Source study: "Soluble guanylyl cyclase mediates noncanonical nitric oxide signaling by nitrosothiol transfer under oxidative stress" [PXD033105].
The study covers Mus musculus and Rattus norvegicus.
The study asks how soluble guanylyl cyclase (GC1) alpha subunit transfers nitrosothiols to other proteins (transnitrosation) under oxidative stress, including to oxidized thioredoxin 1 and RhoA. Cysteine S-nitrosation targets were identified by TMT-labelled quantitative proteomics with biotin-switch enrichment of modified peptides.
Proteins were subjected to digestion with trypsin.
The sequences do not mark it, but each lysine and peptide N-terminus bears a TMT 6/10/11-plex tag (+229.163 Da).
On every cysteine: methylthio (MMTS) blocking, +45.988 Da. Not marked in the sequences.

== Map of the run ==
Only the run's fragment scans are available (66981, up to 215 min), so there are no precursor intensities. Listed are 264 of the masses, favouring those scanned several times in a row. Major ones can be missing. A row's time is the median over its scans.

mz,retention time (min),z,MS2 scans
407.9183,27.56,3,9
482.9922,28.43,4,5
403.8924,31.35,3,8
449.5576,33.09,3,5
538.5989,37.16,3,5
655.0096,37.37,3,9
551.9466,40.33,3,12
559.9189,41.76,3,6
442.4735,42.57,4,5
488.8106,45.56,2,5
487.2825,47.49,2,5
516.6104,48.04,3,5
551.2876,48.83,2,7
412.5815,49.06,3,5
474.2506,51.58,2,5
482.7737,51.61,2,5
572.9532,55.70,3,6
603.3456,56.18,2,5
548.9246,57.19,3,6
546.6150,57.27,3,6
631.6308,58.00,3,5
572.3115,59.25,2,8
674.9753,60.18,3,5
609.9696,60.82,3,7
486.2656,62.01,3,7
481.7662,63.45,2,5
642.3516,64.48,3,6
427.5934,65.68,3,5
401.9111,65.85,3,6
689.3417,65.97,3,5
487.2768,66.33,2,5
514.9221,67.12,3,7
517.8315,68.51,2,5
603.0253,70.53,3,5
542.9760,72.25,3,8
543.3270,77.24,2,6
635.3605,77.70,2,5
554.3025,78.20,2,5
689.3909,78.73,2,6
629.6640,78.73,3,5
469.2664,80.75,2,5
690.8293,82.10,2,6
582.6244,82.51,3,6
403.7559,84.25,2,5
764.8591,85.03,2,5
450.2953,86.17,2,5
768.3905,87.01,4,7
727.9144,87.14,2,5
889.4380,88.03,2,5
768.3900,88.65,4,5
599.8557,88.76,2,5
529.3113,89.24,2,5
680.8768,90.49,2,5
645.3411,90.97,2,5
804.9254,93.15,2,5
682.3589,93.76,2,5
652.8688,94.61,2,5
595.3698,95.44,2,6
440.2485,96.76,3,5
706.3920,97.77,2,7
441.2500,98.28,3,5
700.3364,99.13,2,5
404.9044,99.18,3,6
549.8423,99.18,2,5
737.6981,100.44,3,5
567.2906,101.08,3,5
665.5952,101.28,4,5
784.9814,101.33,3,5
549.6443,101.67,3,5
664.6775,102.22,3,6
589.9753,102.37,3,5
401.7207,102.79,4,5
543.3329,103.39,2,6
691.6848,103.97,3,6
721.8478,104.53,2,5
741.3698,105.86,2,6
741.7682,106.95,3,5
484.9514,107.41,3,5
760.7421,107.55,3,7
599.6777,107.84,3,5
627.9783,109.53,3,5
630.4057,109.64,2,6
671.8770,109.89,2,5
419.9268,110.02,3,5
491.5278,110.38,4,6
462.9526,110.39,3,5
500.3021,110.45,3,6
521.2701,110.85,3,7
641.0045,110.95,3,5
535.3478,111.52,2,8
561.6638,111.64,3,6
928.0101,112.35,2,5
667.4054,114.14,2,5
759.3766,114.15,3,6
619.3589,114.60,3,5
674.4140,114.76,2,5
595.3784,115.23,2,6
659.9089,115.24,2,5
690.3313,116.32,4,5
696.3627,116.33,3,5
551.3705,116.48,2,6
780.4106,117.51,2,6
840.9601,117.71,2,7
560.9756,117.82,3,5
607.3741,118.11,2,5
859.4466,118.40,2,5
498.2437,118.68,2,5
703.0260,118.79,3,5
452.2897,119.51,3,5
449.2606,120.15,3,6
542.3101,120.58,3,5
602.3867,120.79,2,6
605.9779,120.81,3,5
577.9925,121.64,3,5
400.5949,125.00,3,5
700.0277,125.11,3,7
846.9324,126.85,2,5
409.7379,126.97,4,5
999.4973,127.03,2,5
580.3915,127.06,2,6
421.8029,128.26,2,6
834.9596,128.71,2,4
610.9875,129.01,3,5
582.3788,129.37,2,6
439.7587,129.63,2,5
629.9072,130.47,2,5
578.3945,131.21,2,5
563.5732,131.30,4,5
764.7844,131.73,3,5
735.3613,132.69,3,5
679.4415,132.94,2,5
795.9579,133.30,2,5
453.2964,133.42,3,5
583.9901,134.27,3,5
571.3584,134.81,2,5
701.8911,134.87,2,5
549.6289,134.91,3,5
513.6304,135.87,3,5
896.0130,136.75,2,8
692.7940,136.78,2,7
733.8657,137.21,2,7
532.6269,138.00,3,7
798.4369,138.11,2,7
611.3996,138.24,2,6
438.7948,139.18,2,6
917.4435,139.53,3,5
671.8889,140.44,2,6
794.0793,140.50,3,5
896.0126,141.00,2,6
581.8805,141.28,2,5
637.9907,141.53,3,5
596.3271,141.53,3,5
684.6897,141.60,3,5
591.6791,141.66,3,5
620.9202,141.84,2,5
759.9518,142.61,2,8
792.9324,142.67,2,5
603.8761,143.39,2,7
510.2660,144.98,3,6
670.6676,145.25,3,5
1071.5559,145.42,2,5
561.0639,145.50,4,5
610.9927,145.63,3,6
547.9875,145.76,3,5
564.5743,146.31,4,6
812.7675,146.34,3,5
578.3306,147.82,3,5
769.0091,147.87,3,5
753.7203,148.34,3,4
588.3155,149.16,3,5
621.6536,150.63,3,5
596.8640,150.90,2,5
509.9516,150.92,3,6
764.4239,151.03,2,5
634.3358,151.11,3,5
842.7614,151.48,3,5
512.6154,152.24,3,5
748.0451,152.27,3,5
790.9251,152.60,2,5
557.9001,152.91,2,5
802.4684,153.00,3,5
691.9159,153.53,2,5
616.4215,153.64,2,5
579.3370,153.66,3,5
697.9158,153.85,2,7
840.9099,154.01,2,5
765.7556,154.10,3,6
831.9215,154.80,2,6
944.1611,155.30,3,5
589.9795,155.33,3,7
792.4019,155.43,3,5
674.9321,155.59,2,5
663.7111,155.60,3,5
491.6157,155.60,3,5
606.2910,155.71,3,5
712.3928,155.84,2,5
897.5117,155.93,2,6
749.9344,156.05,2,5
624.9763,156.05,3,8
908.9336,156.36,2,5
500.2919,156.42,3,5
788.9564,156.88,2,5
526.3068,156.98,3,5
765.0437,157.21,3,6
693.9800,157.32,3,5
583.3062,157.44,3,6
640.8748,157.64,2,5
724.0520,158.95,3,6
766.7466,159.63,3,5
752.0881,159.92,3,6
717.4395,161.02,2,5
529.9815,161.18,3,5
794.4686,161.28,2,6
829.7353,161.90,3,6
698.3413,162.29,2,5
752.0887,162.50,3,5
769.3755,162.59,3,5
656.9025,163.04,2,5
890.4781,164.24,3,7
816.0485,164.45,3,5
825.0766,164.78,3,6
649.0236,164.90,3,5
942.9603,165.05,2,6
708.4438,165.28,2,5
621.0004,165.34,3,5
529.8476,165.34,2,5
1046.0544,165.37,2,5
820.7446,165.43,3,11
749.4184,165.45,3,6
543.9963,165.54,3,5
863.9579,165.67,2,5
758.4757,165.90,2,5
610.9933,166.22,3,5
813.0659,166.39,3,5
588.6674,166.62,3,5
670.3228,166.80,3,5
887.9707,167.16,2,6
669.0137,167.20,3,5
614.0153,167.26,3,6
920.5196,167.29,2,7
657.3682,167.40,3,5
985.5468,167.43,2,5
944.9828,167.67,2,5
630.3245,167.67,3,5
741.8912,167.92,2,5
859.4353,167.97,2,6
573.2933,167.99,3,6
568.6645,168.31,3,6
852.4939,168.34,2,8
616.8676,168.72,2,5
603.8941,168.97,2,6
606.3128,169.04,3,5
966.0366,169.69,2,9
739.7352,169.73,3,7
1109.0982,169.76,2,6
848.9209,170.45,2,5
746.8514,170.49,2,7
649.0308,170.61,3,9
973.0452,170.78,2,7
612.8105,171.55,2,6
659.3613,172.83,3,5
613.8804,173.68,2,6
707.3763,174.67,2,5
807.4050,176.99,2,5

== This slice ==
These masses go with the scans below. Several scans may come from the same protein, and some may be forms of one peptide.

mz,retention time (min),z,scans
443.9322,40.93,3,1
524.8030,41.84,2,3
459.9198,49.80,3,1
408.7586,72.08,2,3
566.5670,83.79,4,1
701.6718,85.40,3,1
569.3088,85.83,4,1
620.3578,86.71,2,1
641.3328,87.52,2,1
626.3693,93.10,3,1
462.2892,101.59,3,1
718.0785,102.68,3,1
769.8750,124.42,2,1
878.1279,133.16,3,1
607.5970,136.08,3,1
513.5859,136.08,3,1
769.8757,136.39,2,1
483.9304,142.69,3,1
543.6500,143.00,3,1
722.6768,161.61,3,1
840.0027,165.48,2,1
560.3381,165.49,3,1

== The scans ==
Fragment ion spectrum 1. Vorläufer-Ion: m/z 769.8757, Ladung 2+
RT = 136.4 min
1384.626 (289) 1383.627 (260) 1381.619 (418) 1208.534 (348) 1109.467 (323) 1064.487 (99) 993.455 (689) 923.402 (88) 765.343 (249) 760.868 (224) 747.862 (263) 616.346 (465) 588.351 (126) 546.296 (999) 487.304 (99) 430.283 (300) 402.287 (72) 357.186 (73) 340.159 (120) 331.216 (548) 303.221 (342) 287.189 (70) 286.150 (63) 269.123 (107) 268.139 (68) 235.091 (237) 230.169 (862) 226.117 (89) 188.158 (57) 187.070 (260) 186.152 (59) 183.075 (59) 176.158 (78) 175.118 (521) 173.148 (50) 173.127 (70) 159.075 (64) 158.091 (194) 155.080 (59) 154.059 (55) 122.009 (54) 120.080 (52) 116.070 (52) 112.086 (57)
Peak labels: {"y1+": 175.118, "y5+": 546.296, "y8+": 923.402, "y10+": 1109.467, "y11+": 1208.534, "b1+": 331.216, "b2+": 430.283, "b3+": 487.304, "b4+": 616.346, "b5+": 765.343, "b7+": 993.455, "b8+": 1064.487, "y1-NH3+": 158.091, "y2-NH3+": 286.150, "y3-NH3+": 357.186, "a1+": 303.221, "a2+": 402.287, "a4+": 588.351, "precursor-H2O++": 760.868, "int(GE-CO)": 159.075, "int(GE)": 187.070, "R-NH3 immonium": 112.086, "tag ion": 230.169}
Best candidate: TVGECLDATAQR (0.99)
Source protein: Medium-chain acyl-CoA ligase ACSF2, mitochondrial (Acsf2, Q499N5, Rattus norvegicus)

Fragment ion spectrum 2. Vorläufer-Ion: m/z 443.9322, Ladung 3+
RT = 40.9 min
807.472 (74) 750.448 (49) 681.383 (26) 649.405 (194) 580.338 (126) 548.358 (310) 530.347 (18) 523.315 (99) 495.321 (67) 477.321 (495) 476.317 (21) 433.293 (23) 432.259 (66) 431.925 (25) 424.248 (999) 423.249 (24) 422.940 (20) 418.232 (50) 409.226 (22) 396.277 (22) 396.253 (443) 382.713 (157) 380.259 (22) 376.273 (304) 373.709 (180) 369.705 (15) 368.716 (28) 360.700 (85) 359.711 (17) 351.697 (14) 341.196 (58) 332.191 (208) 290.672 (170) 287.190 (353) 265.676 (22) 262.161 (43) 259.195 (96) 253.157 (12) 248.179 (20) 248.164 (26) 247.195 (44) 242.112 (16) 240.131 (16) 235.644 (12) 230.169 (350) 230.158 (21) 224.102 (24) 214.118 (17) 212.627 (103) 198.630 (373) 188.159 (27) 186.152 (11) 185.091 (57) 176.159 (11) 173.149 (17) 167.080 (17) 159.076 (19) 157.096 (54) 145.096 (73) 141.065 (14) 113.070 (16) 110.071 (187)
Peak labels: {"y1+": 376.273, "y2+": 477.321, "y3+": 548.358, "y4+": 649.405, "y5+": 750.448, "y6+": 807.472, "b1+": 287.190, "b2+": 424.248, "b2++": 212.627, "b3+": 523.315, "b3++": 262.161, "b4+": 580.338, "b4++": 290.672, "b5+": 681.383, "b5++": 341.196, "y2-H2O++": 230.158, "y3-H2O+": 530.347, "y3-H2O++": 265.676, "b3-H2O++": 253.157, "b5-H2O++": 332.191, "b6-H2O++": 382.713, "b7-H2O++": 418.232, "a1+": 259.195, "a2+": 396.253, "a3+": 495.321, "int(GT-H2O)": 141.065, "int(VG)": 157.096, "int(GT)": 159.076, "H immonium": 110.071, "tag ion": 230.169}
Best candidate: GHVGTTATK (0.99)
Source protein: Target of rapamycin complex 2 subunit MAPKAP1 (Mapkap1, Q6AYF1, Rattus norvegicus)

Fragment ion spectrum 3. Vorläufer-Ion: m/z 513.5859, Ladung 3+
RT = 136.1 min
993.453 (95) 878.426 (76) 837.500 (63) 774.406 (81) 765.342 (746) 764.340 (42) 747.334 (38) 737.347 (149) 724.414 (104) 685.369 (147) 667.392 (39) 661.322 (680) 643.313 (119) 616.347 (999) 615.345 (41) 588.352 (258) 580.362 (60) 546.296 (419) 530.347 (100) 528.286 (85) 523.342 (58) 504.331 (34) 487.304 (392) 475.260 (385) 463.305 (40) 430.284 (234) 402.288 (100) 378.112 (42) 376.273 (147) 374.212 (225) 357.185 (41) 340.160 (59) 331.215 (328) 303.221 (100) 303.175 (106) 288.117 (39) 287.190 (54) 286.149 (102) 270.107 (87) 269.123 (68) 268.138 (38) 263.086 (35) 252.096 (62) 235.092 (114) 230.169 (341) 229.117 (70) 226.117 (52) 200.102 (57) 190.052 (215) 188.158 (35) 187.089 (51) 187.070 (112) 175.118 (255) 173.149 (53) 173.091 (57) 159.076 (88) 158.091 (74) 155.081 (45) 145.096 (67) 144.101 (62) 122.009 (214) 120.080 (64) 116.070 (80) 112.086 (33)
Same neutral mass as scan 1, in a different charge state and at about the same time. The peaks in common include scan 1's b1+, b2+, b3+, b4+, b5+, b7+, y1+ and y5+.
Peak labels: {"y1+": 175.118, "y2+": 303.175, "y3+": 374.212, "y4+": 475.260, "y5+": 546.296, "y6+": 661.322, "y7+": 774.406, "b1+": 331.215, "b2+": 430.284, "b3+": 487.304, "b4+": 616.347, "b5+": 765.342, "b6+": 878.426, "b7+": 993.453, "y1-NH3+": 158.091, "y2-NH3+": 286.149, "y3-NH3+": 357.185, "y5-H2O+": 528.286, "y6-H2O+": 643.313, "b5-H2O+": 747.334, "a1+": 303.221, "a2+": 402.288, "a4+": 588.352, "a5+": 737.347, "int(AT-CO)": 145.096, "int(AT-H2O)": 155.081, "int(GE-CO)": 159.076, "int(AT)": 173.091, "int(GE)": 187.070, "int(AQ)": 200.102, "int(LD)": 229.117, "int(CL-CO)": 235.092, "int(CL)": 263.086, "int(DAT-H2O)": 270.107, "int(DAT)": 288.117, "int(CLD)": 378.112, "R-NH3 immonium": 112.086, "tag ion": 230.169}
Best candidate: TVGECLDATAQR (0.99)
Source protein: Medium-chain acyl-CoA ligase ACSF2, mitochondrial (Acsf2, Q499N5, Rattus norvegicus)

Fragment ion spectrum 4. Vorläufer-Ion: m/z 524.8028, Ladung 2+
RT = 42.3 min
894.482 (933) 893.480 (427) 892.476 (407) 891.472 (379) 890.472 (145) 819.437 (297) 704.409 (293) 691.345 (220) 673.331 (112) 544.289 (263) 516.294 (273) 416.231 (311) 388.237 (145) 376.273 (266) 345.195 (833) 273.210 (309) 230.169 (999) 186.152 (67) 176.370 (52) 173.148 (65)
Peak labels: none made
Best candidate: no confident match

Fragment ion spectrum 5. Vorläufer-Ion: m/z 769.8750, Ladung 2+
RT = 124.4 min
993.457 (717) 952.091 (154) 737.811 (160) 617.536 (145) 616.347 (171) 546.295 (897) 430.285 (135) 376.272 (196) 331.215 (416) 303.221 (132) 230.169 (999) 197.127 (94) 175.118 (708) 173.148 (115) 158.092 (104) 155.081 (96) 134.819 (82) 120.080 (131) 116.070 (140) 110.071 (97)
Same neutral mass as scan 3, at another charge, but 12 min earlier. Recurring here: that scan's b1+, b2+, b4+, b7+, y1+ and y5+.
Peak labels: {"y1+": 175.118, "y5+": 546.295, "b1+": 331.215, "b2+": 430.285, "b4+": 616.347, "b7+": 993.457, "y1-NH3+": 158.092, "a1+": 303.221, "tag ion": 230.169}
Best candidate: TVGECLDATAQR (0.90)
Source protein: Medium-chain acyl-CoA ligase ACSF2, mitochondrial (Acsf2, Q499N5, Rattus norvegicus)

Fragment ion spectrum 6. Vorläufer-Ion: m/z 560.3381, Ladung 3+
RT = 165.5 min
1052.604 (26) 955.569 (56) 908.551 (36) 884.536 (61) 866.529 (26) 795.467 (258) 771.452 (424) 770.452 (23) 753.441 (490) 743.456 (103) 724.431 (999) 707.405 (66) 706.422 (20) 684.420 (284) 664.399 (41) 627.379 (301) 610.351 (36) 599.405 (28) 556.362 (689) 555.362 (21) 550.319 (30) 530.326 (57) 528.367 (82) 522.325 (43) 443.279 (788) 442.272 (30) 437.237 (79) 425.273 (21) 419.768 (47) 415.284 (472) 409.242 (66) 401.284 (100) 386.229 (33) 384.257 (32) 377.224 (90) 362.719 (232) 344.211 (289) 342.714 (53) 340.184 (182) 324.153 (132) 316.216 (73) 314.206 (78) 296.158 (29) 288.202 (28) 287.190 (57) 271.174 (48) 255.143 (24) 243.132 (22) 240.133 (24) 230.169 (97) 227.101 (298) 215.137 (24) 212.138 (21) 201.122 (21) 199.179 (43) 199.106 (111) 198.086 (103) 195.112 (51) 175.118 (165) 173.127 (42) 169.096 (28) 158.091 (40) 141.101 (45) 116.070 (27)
Peak labels: {"y1+": 175.118, "y2+": 288.202, "y3+": 401.284, "y4+": 530.326, "y5+": 627.379, "y6+": 724.431, "y6++": 362.719, "y7+": 795.467, "y8+": 908.551, "y10+": 1052.604, "b1+": 287.190, "b2+": 344.211, "b3+": 443.279, "b4+": 556.362, "b6+": 684.420, "b7+": 771.452, "b8+": 884.536, "b9+": 955.569, "y1-NH3+": 158.091, "y2-NH3+": 271.174, "y3-NH3+": 384.257, "y5-NH3+": 610.351, "y6-H2O+": 706.422, "y6-NH3+": 707.405, "b3-H2O+": 425.273, "b7-H2O+": 753.441, "b8-H2O+": 866.529, "a2+": 316.216, "a3+": 415.284, "a4+": 528.367, "a7+": 743.456, "int(AP-CO)": 141.101, "int(AP)": 169.096, "int(SL-CO)": 173.127, "int(PP)": 195.112, "int(PE-CO)": 199.106, "int(SL)": 201.122, "int(EL-CO)": 215.137, "int(PE)": 227.101, "int(EL)": 243.132, "int(PPE)": 324.153, "int(PEL)": 340.184, "int(PPEL)": 437.237, "int(PPELI)": 550.319, "tag ion": 230.169}
Best candidate: GGVIAGSLAPPELIR (0.99)
Source protein: Medium-chain acyl-CoA ligase ACSF2, mitochondrial (Acsf2, Q499N5, Rattus norvegicus)

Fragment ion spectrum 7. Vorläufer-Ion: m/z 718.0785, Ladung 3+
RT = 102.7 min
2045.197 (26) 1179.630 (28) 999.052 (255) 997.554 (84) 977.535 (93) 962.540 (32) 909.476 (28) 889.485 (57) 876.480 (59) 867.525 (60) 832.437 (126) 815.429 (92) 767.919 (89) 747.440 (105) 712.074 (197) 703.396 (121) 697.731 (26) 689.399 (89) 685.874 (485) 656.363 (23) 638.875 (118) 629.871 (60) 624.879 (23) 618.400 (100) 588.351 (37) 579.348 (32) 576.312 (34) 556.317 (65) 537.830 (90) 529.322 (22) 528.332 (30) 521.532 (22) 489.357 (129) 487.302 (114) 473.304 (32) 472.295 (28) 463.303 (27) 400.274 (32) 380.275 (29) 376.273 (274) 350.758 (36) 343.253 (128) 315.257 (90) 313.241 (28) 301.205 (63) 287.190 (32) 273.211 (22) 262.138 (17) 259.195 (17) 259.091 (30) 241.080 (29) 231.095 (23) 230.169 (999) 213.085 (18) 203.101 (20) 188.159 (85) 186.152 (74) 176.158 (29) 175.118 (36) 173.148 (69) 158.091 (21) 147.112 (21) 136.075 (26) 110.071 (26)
Peak labels: {"y1+": 376.273, "y2+": 489.357, "y3+": 618.400, "y4+": 747.440, "y5+": 876.480, "y6+": 977.535, "y8+": 1179.630, "b1+": 343.253, "b2++": 350.758, "b5++": 487.302, "b6++": 537.830, "b7++": 588.351, "b8++": 638.875, "b9++": 703.396, "b10++": 767.919, "b11++": 832.437, "b7-H2O++": 579.348, "b8-H2O++": 629.871, "a1+": 315.257, "precursor-H2O+++": 712.074, "tag ion": 230.169}
Best candidate: LKSGETTTEEEIK (0.99)
Source protein: Medium-chain acyl-CoA ligase ACSF2, mitochondrial (Acsf2, Q499N5, Rattus norvegicus)

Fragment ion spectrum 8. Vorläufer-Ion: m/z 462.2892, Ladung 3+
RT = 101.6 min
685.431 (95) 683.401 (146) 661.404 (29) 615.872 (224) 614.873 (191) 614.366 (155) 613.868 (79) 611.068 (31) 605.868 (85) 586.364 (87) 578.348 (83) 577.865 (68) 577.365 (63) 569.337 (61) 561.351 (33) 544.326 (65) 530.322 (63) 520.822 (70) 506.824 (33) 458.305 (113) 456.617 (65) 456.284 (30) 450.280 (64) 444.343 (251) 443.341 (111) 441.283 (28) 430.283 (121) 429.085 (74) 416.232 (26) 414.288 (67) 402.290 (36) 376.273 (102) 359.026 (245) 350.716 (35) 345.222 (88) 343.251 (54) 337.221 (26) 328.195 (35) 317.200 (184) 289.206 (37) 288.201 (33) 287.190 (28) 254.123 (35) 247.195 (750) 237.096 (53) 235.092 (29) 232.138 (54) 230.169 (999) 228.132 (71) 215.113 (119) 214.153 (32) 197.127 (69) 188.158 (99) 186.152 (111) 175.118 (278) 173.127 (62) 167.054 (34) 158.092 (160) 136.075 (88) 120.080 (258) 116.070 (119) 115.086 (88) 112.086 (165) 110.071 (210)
Peak labels: {"y1+": 175.118, "y2+": 232.138, "y3+": 345.222, "y4+": 458.305, "y5+": 586.364, "y6+": 685.431, "b1+": 317.200, "b2+": 430.283, "b3+": 544.326, "b4++": 350.716, "b7++": 520.822, "b8++": 577.365, "b9++": 605.868, "y1-NH3+": 158.092, "y2-NH3+": 215.113, "y3-NH3+": 328.195, "y4-NH3+": 441.283, "y5-NH3+": 569.337, "b4-NH3+": 683.401, "a1+": 289.206, "a2+": 402.290, "precursor-H2O+++": 456.284, "precursor-NH3+++": 456.617, "R-NH3 immonium": 112.086, "tag ion": 230.169, "b8++ isotope": 577.865}
Best candidate: SLNRVQLLGR (0.99)
Source protein: Single-stranded DNA-binding protein, mitochondrial (Ssbp1, P28042, Rattus norvegicus)

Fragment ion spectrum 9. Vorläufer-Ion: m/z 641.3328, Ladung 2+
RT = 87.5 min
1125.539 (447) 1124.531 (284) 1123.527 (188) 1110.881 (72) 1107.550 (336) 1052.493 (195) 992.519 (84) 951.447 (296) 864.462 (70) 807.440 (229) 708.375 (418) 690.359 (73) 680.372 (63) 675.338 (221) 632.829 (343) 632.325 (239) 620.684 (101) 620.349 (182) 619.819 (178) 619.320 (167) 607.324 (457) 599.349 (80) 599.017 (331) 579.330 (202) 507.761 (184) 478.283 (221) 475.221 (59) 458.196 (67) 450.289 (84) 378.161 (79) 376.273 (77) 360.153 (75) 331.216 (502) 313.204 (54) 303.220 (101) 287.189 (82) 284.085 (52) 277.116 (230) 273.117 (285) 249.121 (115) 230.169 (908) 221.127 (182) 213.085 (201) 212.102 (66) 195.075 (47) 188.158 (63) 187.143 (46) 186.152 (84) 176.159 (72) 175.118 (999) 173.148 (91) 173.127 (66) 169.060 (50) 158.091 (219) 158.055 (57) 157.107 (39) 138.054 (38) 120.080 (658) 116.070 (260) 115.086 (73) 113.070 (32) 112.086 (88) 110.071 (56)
Peak labels: {"y1+": 175.118, "y4+": 475.221, "y6+": 675.338, "y8+": 951.447, "b1+": 331.216, "b2+": 478.283, "b3+": 607.324, "b4+": 708.375, "b5+": 807.440, "b6+": 864.462, "b7+": 992.519, "b8+": 1107.550, "y1-H2O+": 157.107, "y1-NH3+": 158.091, "y2-NH3+": 273.117, "y4-NH3+": 458.196, "b4-H2O+": 690.359, "a1+": 303.220, "a2+": 450.289, "a3+": 579.330, "a4+": 680.372, "precursor-H2O++": 632.325, "int(FE-CO)": 249.121, "int(FE)": 277.116, "int(FET-H2O)": 360.153, "int(FET)": 378.161, "R-NH3 immonium": 112.086, "F immonium": 120.080, "tag ion": 230.169, "precursor-H2O++ isotope": 632.829}
Best candidate: TFETVGQDR (0.99)
Source protein: Medium-chain acyl-CoA ligase ACSF2, mitochondrial (Acsf2, Q499N5, Rattus norvegicus)

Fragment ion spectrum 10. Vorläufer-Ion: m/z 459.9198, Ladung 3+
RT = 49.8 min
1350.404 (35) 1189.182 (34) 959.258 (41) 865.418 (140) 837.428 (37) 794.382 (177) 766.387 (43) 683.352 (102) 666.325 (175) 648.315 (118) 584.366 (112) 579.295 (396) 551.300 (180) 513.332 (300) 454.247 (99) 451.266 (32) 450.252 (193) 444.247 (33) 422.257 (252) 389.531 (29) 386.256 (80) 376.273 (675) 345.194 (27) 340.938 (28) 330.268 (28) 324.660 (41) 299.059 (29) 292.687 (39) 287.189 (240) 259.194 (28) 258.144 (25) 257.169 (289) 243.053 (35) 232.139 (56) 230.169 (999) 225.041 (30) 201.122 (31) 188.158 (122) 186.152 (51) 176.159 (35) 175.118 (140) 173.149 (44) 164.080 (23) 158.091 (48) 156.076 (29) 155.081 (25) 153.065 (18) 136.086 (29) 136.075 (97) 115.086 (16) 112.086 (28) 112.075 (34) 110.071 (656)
Peak labels: {"y1+": 376.273, "y2+": 513.332, "y2++": 257.169, "y3+": 584.366, "y3++": 292.687, "b1+": 287.189, "b2+": 450.252, "b3+": 579.295, "b4+": 666.325, "b5+": 794.382, "b6+": 865.418, "b4-H2O+": 648.315, "a1+": 259.194, "a2+": 422.257, "a3+": 551.300, "a5+": 766.387, "a6+": 837.428, "precursor-NH3+++": 454.247, "H immonium": 110.071, "Y immonium": 136.075, "tag ion": 230.169}
Best candidate: GYESQAHK (0.99)
Source protein: Dolichyl pyrophosphate Man9GlcNAc2 alpha-1,3-glucosyltransferase (Alg6, Q3T1L5, Rattus norvegicus)

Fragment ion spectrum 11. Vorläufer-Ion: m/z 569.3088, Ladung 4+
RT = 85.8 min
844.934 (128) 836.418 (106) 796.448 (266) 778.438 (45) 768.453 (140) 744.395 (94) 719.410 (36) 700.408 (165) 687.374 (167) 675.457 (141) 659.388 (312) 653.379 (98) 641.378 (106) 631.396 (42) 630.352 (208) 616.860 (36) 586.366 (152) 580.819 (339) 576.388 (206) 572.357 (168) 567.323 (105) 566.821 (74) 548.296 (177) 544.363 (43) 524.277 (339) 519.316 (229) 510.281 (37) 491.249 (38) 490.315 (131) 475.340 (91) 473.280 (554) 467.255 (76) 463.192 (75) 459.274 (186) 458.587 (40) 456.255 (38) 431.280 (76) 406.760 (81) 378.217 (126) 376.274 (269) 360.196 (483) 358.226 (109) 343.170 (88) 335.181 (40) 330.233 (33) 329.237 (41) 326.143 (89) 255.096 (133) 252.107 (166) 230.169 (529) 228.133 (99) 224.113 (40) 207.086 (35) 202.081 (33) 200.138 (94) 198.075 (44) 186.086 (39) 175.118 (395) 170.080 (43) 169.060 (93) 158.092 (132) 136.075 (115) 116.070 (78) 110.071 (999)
Peak labels: {"y1+": 175.118, "y3+": 360.196, "y4+": 473.280, "y5+": 586.366, "y6+": 700.408, "b2+": 358.226, "b3+": 459.274, "b4+": 572.357, "b5+": 659.388, "b6+": 796.448, "b7++": 467.255, "b8++": 524.277, "b9++": 580.819, "b10++": 630.352, "b11++": 687.374, "b11+++": 458.587, "b12++": 744.395, "b14++": 844.934, "y1-NH3+": 158.092, "y3-NH3+": 343.170, "y4-NH3+": 456.255, "b5-H2O+": 641.378, "b6-H2O+": 778.438, "b14-NH3++": 836.418, "a2+": 330.233, "a3+": 431.280, "a4+": 544.363, "a5+": 631.396, "a6+": 768.453, "int(GQ)": 186.086, "int(NI-CO)": 200.138, "int(NS)": 202.081, "int(HN-CO)": 224.113, "int(NI)": 228.133, "int(HN)": 252.107, "H immonium": 110.071, "tag ion": 230.169}
Best candidate: GATLSHHNIVNNSNLIGQR (0.99)
Source protein: Medium-chain acyl-CoA ligase ACSF2, mitochondrial (Acsf2, Q499N5, Rattus norvegicus)

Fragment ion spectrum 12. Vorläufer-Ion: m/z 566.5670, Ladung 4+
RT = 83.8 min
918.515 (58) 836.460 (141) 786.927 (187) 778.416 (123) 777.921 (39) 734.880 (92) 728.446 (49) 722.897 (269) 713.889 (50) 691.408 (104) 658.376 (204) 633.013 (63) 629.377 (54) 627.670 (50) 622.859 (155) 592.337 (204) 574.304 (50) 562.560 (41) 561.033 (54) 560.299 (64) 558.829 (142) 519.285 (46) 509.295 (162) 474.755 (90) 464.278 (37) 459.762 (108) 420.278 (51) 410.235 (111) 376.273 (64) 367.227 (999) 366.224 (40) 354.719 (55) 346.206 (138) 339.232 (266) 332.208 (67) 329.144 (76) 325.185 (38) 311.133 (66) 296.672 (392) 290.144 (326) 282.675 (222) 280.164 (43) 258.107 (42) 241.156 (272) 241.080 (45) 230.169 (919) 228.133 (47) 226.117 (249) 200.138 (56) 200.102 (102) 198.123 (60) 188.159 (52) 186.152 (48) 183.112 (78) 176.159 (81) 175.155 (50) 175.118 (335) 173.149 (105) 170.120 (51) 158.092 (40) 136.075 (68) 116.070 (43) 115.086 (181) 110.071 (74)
Peak labels: {"y1+": 175.118, "y2+": 290.144, "y6+": 918.515, "y6++": 459.762, "y7++": 509.295, "y8++": 558.829, "y9++": 622.859, "y10++": 658.376, "y11++": 722.897, "y12++": 786.927, "y13++": 836.460, "y15+++": 633.013, "b1+": 367.227, "b2+": 464.278, "b3+": 592.337, "b3++": 296.672, "b4+": 691.408, "b4++": 346.206, "b5++": 410.235, "b6++": 474.755, "b8++": 574.304, "y1-NH3+": 158.092, "y11-H2O++": 713.889, "y12-H2O++": 777.921, "y12-NH3++": 778.416, "a1+": 339.232, "int(PQ-CO)": 198.123, "int(AQ)": 200.102, "int(QV-CO)": 200.138, "int(PQ)": 226.117, "int(QV)": 228.133, "int(QE)": 258.107, "int(QEA-H2O)": 311.133, "int(PQV)": 325.185, "int(QEA)": 329.144, "int(GVKD)": 629.377, "H immonium": 110.071, "tag ion": 230.169}
Best candidate: HPQVQEAQVVGVKDDR (0.99)
Source protein: Medium-chain acyl-CoA ligase ACSF2, mitochondrial (Acsf2, Q499N5, Rattus norvegicus)

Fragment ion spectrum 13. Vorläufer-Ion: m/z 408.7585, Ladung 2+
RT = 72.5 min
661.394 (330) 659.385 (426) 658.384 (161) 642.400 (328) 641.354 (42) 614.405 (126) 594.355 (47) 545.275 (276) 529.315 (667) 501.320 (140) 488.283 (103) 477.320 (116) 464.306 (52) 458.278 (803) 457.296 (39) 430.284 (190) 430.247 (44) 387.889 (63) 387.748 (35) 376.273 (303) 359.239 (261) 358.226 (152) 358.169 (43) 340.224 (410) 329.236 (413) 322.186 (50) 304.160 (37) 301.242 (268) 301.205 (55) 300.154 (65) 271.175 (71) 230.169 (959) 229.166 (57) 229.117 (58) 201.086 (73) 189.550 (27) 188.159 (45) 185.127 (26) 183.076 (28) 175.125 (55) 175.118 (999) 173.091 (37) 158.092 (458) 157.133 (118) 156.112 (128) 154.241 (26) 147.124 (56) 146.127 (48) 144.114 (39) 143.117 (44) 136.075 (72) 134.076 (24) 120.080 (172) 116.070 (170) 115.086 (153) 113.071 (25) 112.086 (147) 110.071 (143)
Peak labels: none made
Best candidate: none found

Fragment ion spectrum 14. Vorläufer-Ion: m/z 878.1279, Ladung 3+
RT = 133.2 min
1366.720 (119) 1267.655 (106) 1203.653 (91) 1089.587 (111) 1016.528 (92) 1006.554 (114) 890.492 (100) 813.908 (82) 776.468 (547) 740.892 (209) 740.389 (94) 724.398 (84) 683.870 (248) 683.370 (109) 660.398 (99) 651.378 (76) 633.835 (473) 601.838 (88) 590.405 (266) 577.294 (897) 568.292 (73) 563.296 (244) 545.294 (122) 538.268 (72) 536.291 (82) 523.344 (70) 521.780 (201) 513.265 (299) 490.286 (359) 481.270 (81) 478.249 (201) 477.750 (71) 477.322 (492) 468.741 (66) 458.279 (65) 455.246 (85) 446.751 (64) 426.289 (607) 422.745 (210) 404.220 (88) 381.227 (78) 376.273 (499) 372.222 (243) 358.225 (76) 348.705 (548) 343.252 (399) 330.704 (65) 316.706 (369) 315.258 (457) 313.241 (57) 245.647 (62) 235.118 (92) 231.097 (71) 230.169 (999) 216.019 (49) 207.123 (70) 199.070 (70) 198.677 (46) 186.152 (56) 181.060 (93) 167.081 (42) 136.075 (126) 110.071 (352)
Peak labels: {"y1+": 376.273, "y2+": 477.322, "y3+": 590.405, "y5+": 776.468, "y7+": 1006.554, "b1+": 343.252, "b2+": 490.286, "b4+": 724.398, "b6++": 477.750, "b7++": 513.265, "b8++": 577.294, "b9++": 633.835, "b10++": 683.370, "b11++": 740.389, "b12++": 813.908, "y8-CH4SO+": 1089.587, "b2-CH4SO+": 426.289, "b3-CH4SO+": 523.344, "b4-CH4SO+": 660.398, "b5-H2O++": 404.220, "b6-CH4SO+": 890.492, "b6-H2O++": 468.741, "b8-H2O++": 568.292, "a1+": 315.258, "int(PH-CO)": 207.123, "int(TE)": 231.097, "int(PH)": 235.118, "H immonium": 110.071, "tag ion": 230.169}
Best candidate: IM[+15.9949]PHTEAQIVNM[+15.9949]ETGELTK (0.99)
Source protein: Medium-chain acyl-CoA ligase ACSF2, mitochondrial (Acsf2, Q499N5, Rattus norvegicus)

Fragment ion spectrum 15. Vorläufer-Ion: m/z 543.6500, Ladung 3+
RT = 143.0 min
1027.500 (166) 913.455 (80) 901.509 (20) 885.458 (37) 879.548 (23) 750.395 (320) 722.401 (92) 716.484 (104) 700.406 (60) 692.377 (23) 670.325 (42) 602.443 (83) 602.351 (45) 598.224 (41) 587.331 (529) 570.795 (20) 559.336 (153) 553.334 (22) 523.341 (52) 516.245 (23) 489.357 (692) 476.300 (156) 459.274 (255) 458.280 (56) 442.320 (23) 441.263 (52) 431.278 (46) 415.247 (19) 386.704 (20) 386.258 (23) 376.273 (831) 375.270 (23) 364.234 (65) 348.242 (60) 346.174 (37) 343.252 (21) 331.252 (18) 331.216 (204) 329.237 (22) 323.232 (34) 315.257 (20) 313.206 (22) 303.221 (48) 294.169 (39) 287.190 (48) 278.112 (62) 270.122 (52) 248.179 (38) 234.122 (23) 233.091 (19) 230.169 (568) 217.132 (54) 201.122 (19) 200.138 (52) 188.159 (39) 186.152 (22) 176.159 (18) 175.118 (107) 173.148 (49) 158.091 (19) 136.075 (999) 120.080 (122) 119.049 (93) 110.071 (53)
Peak labels: {"y1+": 376.273, "y2+": 489.357, "y3+": 602.443, "y4+": 716.484, "y5+": 879.548, "b1+": 331.216, "b2+": 459.274, "b3+": 587.331, "b4+": 750.395, "b5+": 913.455, "b6+": 1027.500, "b2-H2O+": 441.263, "a1+": 303.221, "a2+": 431.278, "a3+": 559.336, "a4+": 722.401, "a5+": 885.458, "int(YN)": 278.112, "Y immonium": 136.075, "tag ion": 230.169}
Best candidate: TQQYYNILK (0.99)
Source protein: Medium-chain acyl-CoA ligase ACSF2, mitochondrial (Acsf2, Q499N5, Rattus norvegicus)

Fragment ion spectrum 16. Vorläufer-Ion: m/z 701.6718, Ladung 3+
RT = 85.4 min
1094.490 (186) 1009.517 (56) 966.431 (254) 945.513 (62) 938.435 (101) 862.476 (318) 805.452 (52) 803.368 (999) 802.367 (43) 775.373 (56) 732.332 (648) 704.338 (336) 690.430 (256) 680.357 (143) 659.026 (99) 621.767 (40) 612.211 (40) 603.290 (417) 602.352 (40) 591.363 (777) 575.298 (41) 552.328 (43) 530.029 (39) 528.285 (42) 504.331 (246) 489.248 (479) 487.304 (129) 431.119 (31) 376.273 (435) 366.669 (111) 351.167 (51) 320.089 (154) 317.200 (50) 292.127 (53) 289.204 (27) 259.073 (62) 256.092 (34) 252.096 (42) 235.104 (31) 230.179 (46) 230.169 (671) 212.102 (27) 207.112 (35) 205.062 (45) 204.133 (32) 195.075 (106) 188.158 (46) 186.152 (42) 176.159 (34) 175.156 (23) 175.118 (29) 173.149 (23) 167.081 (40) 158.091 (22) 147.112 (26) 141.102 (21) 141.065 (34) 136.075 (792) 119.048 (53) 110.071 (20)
Peak labels: {"y1+": 376.273, "y2+": 504.331, "y3+": 591.363, "y4+": 690.430, "y5+": 805.452, "y6+": 862.476, "y7+": 1009.517, "b1+": 317.200, "b3+": 489.248, "b4+": 603.290, "b5+": 732.332, "b6+": 803.368, "b7+": 966.431, "b8+": 1094.490, "y2-NH3+": 487.304, "y7-CH4SO+": 945.513, "a1+": 289.204, "a4+": 575.298, "a5+": 704.338, "a6+": 775.373, "a7+": 938.435, "int(M[+15.9949]G)": 205.062, "int(AY-CO)": 207.112, "int(AY)": 235.104, "int(YQ)": 292.127, "int(M[+15.9949]GD)": 320.089, "Y immonium": 136.075, "tag ion": 230.169}
Best candidate: SGDNEAYQM[+15.9949]GDVSQK (0.99)
Source protein: Single-stranded DNA-binding protein, mitochondrial (Ssbp1, P28042, Rattus norvegicus)

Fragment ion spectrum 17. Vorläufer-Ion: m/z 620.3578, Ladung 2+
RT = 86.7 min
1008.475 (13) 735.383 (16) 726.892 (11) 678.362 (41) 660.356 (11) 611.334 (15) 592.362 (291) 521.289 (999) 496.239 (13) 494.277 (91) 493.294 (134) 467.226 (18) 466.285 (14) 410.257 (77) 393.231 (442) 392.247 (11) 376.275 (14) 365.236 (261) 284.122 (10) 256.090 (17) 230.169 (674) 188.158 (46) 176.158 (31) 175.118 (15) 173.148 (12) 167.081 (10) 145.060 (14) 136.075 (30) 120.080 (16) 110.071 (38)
Peak labels: none made
Best candidate: no confident match

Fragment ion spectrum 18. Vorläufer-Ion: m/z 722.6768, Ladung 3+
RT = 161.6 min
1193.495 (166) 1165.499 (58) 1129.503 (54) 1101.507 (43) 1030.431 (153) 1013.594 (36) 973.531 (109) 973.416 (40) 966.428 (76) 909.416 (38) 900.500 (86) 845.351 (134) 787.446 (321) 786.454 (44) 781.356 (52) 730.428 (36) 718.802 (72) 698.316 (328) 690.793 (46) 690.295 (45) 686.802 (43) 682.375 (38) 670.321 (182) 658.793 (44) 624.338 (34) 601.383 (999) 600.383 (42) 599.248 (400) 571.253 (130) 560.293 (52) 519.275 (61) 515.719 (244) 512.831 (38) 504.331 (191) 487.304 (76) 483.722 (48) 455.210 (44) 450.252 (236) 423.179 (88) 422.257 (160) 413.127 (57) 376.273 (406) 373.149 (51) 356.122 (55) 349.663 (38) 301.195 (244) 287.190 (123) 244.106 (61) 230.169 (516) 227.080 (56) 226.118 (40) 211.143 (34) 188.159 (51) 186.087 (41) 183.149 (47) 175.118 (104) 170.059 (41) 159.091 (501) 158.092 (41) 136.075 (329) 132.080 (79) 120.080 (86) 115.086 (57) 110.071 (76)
Peak labels: {"y1+": 376.273, "y2+": 504.331, "y3+": 601.383, "y3++": 301.195, "y4+": 730.428, "y5+": 787.446, "y6+": 973.531, "b1+": 287.190, "b2+": 450.252, "b3+": 599.248, "b4+": 698.316, "b5+": 845.351, "b6+": 973.416, "b7+": 1030.431, "b8+": 1193.495, "y2-NH3+": 487.304, "b5-CH4SO+": 781.356, "b6-CH4SO+": 909.416, "b7-CH4SO+": 966.428, "a2+": 422.257, "a3+": 571.253, "a4+": 670.321, "a8+": 1165.499, "int(QG-CO)": 158.092, "int(QG)": 186.087, "int(PQ)": 226.118, "int(WG)": 244.106, "int(WGE)": 373.149, "Y immonium": 136.075, "W immonium": 159.091, "tag ion": 230.169}
Best candidate: GYCVM[+15.9949]QGYWGEPQK (0.99)
Source protein: Medium-chain acyl-CoA ligase ACSF2, mitochondrial (Acsf2, Q499N5, Rattus norvegicus)

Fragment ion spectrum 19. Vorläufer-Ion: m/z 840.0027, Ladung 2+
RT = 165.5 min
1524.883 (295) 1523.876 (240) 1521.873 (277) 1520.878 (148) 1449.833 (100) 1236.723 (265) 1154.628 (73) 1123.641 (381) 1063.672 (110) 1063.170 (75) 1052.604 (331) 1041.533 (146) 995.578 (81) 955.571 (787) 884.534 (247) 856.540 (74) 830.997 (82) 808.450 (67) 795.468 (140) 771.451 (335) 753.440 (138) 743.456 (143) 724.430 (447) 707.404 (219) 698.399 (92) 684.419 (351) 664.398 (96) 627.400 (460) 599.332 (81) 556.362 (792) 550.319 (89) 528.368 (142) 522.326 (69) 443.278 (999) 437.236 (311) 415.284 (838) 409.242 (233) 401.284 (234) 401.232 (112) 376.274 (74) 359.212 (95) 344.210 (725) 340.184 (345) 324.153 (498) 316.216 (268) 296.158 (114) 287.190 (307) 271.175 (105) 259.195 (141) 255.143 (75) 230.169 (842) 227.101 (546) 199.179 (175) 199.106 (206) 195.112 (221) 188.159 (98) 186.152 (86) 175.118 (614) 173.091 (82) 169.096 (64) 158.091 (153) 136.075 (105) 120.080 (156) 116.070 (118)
Same neutral mass as scan 6, at another charge and at about the same time. The peaks in common include that scan's b7+, b8+, b9+, y1+, y3+, y6+, y7+ and y10+.
Peak labels: {"y1+": 175.118, "y3+": 401.284, "y6+": 724.430, "y7+": 795.468, "y9+": 995.578, "y10+": 1052.604, "y11+": 1123.641, "y12+": 1236.723, "b1+": 287.190, "b2+": 344.210, "b3+": 443.278, "b4+": 556.362, "b5+": 627.400, "b6+": 684.419, "b7+": 771.451, "b8+": 884.534, "b9+": 955.571, "y1-NH3+": 158.091, "y2-NH3+": 271.175, "y6-NH3+": 707.404, "b7-H2O+": 753.440, "a1+": 259.195, "a2+": 316.216, "a3+": 415.284, "a4+": 528.368, "a7+": 743.456, "a8+": 856.540, "precursor-H2O++": 830.997, "int(AP)": 169.096, "int(PP)": 195.112, "int(PE-CO)": 199.106, "int(PE)": 227.101, "int(PPE)": 324.153, "int(PEL)": 340.184, "int(PPEL)": 437.236, "int(PPELI)": 550.319, "tag ion": 230.169}
Best candidate: GGVIAGSLAPPELIR (0.99)
Source protein: Medium-chain acyl-CoA ligase ACSF2, mitochondrial (Acsf2, Q499N5, Rattus norvegicus)

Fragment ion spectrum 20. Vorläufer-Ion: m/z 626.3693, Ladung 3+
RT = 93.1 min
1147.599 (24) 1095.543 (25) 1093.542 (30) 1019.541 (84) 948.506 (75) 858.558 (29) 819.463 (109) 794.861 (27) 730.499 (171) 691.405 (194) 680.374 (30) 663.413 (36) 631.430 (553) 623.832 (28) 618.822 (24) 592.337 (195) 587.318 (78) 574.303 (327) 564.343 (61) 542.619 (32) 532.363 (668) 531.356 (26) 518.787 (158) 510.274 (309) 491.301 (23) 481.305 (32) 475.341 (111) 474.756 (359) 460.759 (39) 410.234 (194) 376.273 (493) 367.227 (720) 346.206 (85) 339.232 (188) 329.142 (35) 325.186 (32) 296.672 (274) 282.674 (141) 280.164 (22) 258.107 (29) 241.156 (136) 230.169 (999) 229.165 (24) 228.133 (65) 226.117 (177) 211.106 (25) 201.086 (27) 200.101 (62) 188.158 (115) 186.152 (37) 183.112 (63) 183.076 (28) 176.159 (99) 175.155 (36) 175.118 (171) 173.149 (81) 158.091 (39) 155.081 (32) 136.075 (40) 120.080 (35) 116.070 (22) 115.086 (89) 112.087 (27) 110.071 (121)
Compared with scan 12, this peptide measures about 386.15 Da lighter. Recurring here: scan 12's b1+, b3+, b3++, b4+, b4++, b5++, b6++ and b8++. Moved by the same mass: scan 12's y6+ to 532.363 (y3+ here).
Peak labels: {"y1+": 376.273, "y2+": 475.341, "y3+": 532.363, "y4+": 631.430, "y5+": 730.499, "y6+": 858.558, "b1+": 367.227, "b3+": 592.337, "b3++": 296.672, "b4+": 691.405, "b4++": 346.206, "b5+": 819.463, "b5++": 410.234, "b6+": 948.506, "b6++": 474.756, "b7+": 1019.541, "b7++": 510.274, "b8+": 1147.599, "b8++": 574.303, "b9++": 623.832, "a1+": 339.232, "a3+": 564.343, "a4+": 663.413, "int(EA-H2O)": 183.076, "int(AQ)": 200.101, "int(EA)": 201.086, "int(PQ)": 226.117, "int(QV)": 228.133, "int(QE)": 258.107, "int(PQV)": 325.186, "int(QEA)": 329.142, "H immonium": 110.071, "tag ion": 230.169}
Best candidate: HPQVQEAQVVGVK (0.99)
Source protein: Medium-chain acyl-CoA ligase ACSF2, mitochondrial (Acsf2, Q499N5, Rattus norvegicus)

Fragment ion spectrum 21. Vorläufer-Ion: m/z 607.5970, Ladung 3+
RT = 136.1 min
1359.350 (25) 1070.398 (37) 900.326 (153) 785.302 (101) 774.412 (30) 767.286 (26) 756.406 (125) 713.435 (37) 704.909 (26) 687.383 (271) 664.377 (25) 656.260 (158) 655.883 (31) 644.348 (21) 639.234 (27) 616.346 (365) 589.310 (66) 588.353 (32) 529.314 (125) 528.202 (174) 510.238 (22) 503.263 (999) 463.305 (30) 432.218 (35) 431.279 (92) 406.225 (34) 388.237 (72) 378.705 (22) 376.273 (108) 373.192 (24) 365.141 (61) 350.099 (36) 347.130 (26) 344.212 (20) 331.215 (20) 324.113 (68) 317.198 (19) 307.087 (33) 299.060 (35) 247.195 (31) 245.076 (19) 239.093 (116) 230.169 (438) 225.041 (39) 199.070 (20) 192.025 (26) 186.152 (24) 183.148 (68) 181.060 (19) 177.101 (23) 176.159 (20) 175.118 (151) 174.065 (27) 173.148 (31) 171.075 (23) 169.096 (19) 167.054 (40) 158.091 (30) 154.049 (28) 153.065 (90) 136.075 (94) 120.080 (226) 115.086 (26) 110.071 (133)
Peak labels: {"y1+": 175.118, "y2+": 324.113, "y4+": 528.202, "y5+": 656.260, "y6+": 785.302, "y7+": 900.326, "b1+": 331.215, "b2+": 388.237, "b3+": 503.263, "b4+": 616.346, "b5+": 687.383, "b6+": 774.412, "y1-NH3+": 158.091, "y2-NH3+": 307.087, "y2-NH3++": 154.049, "y5-NH3+": 639.234, "y6-H2O+": 767.286, "y9-CH4SO+": 1070.398, "b6-H2O+": 756.406, "a4+": 588.353, "int(DE)": 245.076, "int(SM[+15.9949]D)": 350.099, "F immonium": 120.080, "tag ion": 230.169}
Best candidate: TGDIASM[+15.9949]DEQGFCR (0.99)
Source protein: Medium-chain acyl-CoA ligase ACSF2, mitochondrial (Acsf2, Q499N5, Rattus norvegicus)

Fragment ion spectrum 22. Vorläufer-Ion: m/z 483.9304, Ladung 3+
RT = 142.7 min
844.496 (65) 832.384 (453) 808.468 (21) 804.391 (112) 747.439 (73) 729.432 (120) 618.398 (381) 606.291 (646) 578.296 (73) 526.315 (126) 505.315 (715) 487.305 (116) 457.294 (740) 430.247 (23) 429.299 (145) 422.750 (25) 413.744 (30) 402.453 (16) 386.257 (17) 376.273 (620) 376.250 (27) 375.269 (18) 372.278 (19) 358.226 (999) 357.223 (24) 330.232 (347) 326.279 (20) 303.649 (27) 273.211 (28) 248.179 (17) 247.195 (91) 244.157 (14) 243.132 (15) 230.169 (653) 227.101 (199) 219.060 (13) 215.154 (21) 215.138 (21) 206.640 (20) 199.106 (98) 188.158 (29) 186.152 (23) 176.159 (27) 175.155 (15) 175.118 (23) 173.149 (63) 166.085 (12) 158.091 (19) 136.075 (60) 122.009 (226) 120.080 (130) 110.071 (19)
Peak labels: {"y1+": 376.273, "y2+": 505.315, "y3+": 618.398, "y4+": 747.439, "y5+": 844.496, "y5++": 422.750, "b1+": 358.226, "b2+": 457.294, "b3+": 606.291, "b5+": 832.384, "y2-H2O+": 487.305, "y2-H2O++": 244.157, "y4-H2O+": 729.432, "y5-H2O++": 413.744, "a1+": 330.232, "a2+": 429.299, "a3+": 578.296, "a5+": 804.391, "int(PE-CO)": 199.106, "int(EL-CO)": 215.138, "int(PE)": 227.101, "int(EL)": 243.132, "tag ion": 230.169}
Best candidate: QVCPELEK (0.99)
Source protein: Medium-chain acyl-CoA ligase ACSF2, mitochondrial (Acsf2, Q499N5, Rattus norvegicus)

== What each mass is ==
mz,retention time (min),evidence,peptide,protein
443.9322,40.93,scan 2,GHVGTTATK,Mapkap1
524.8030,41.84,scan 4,unlabelled,-
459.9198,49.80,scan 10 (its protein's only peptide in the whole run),GYESQAHK,Alg6 (rests on one peptide)
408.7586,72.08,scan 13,unlabelled,-
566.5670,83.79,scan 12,HPQVQEAQVVGVKDDR,Acsf2
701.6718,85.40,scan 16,SGDNEAYQM[+15.9949]GDVSQK,Ssbp1
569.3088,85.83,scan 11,GATLSHHNIVNNSNLIGQR,Acsf2
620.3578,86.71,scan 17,unlabelled,-
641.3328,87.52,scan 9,TFETVGQDR,Acsf2
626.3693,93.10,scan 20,HPQVQEAQVVGVK,Acsf2
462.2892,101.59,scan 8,SLNRVQLLGR,Ssbp1
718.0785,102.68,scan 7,LKSGETTTEEEIK,Acsf2
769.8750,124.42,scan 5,TVGECLDATAQR,Acsf2
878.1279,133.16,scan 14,IM[+15.9949]PHTEAQIVNM[+15.9949]ETGELTK,Acsf2
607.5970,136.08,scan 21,TGDIASM[+15.9949]DEQGFCR,Acsf2
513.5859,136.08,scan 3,TVGECLDATAQR,Acsf2
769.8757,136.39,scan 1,TVGECLDATAQR,Acsf2
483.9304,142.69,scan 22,QVCPELEK,Acsf2
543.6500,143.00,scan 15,TQQYYNILK,Acsf2
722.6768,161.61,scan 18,GYCVM[+15.9949]QGYWGEPQK,Acsf2
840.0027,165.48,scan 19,GGVIAGSLAPPELIR,Acsf2
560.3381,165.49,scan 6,GGVIAGSLAPPELIR,Acsf2

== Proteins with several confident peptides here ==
- Scans 1, 3, 5, 6, 7, 9, 11, 12, 14, 15, 18, 19, 20, 21 and 22: 12 peptides of Medium-chain acyl-CoA ligase ACSF2, mitochondrial (Acsf2, Q499N5, Rattus norvegicus). These scans cover residues 73-84, 183-199, 272-290, 379-393, 436-454, 465-487, 491-504, 532-547 and 558-570 of its 615 residues.
- Scans 8 and 16: 2 peptides of Single-stranded DNA-binding protein, mitochondrial (Ssbp1, P28042, Rattus norvegicus). These scans cover residues 29-38 and 67-81 of its 151 residues.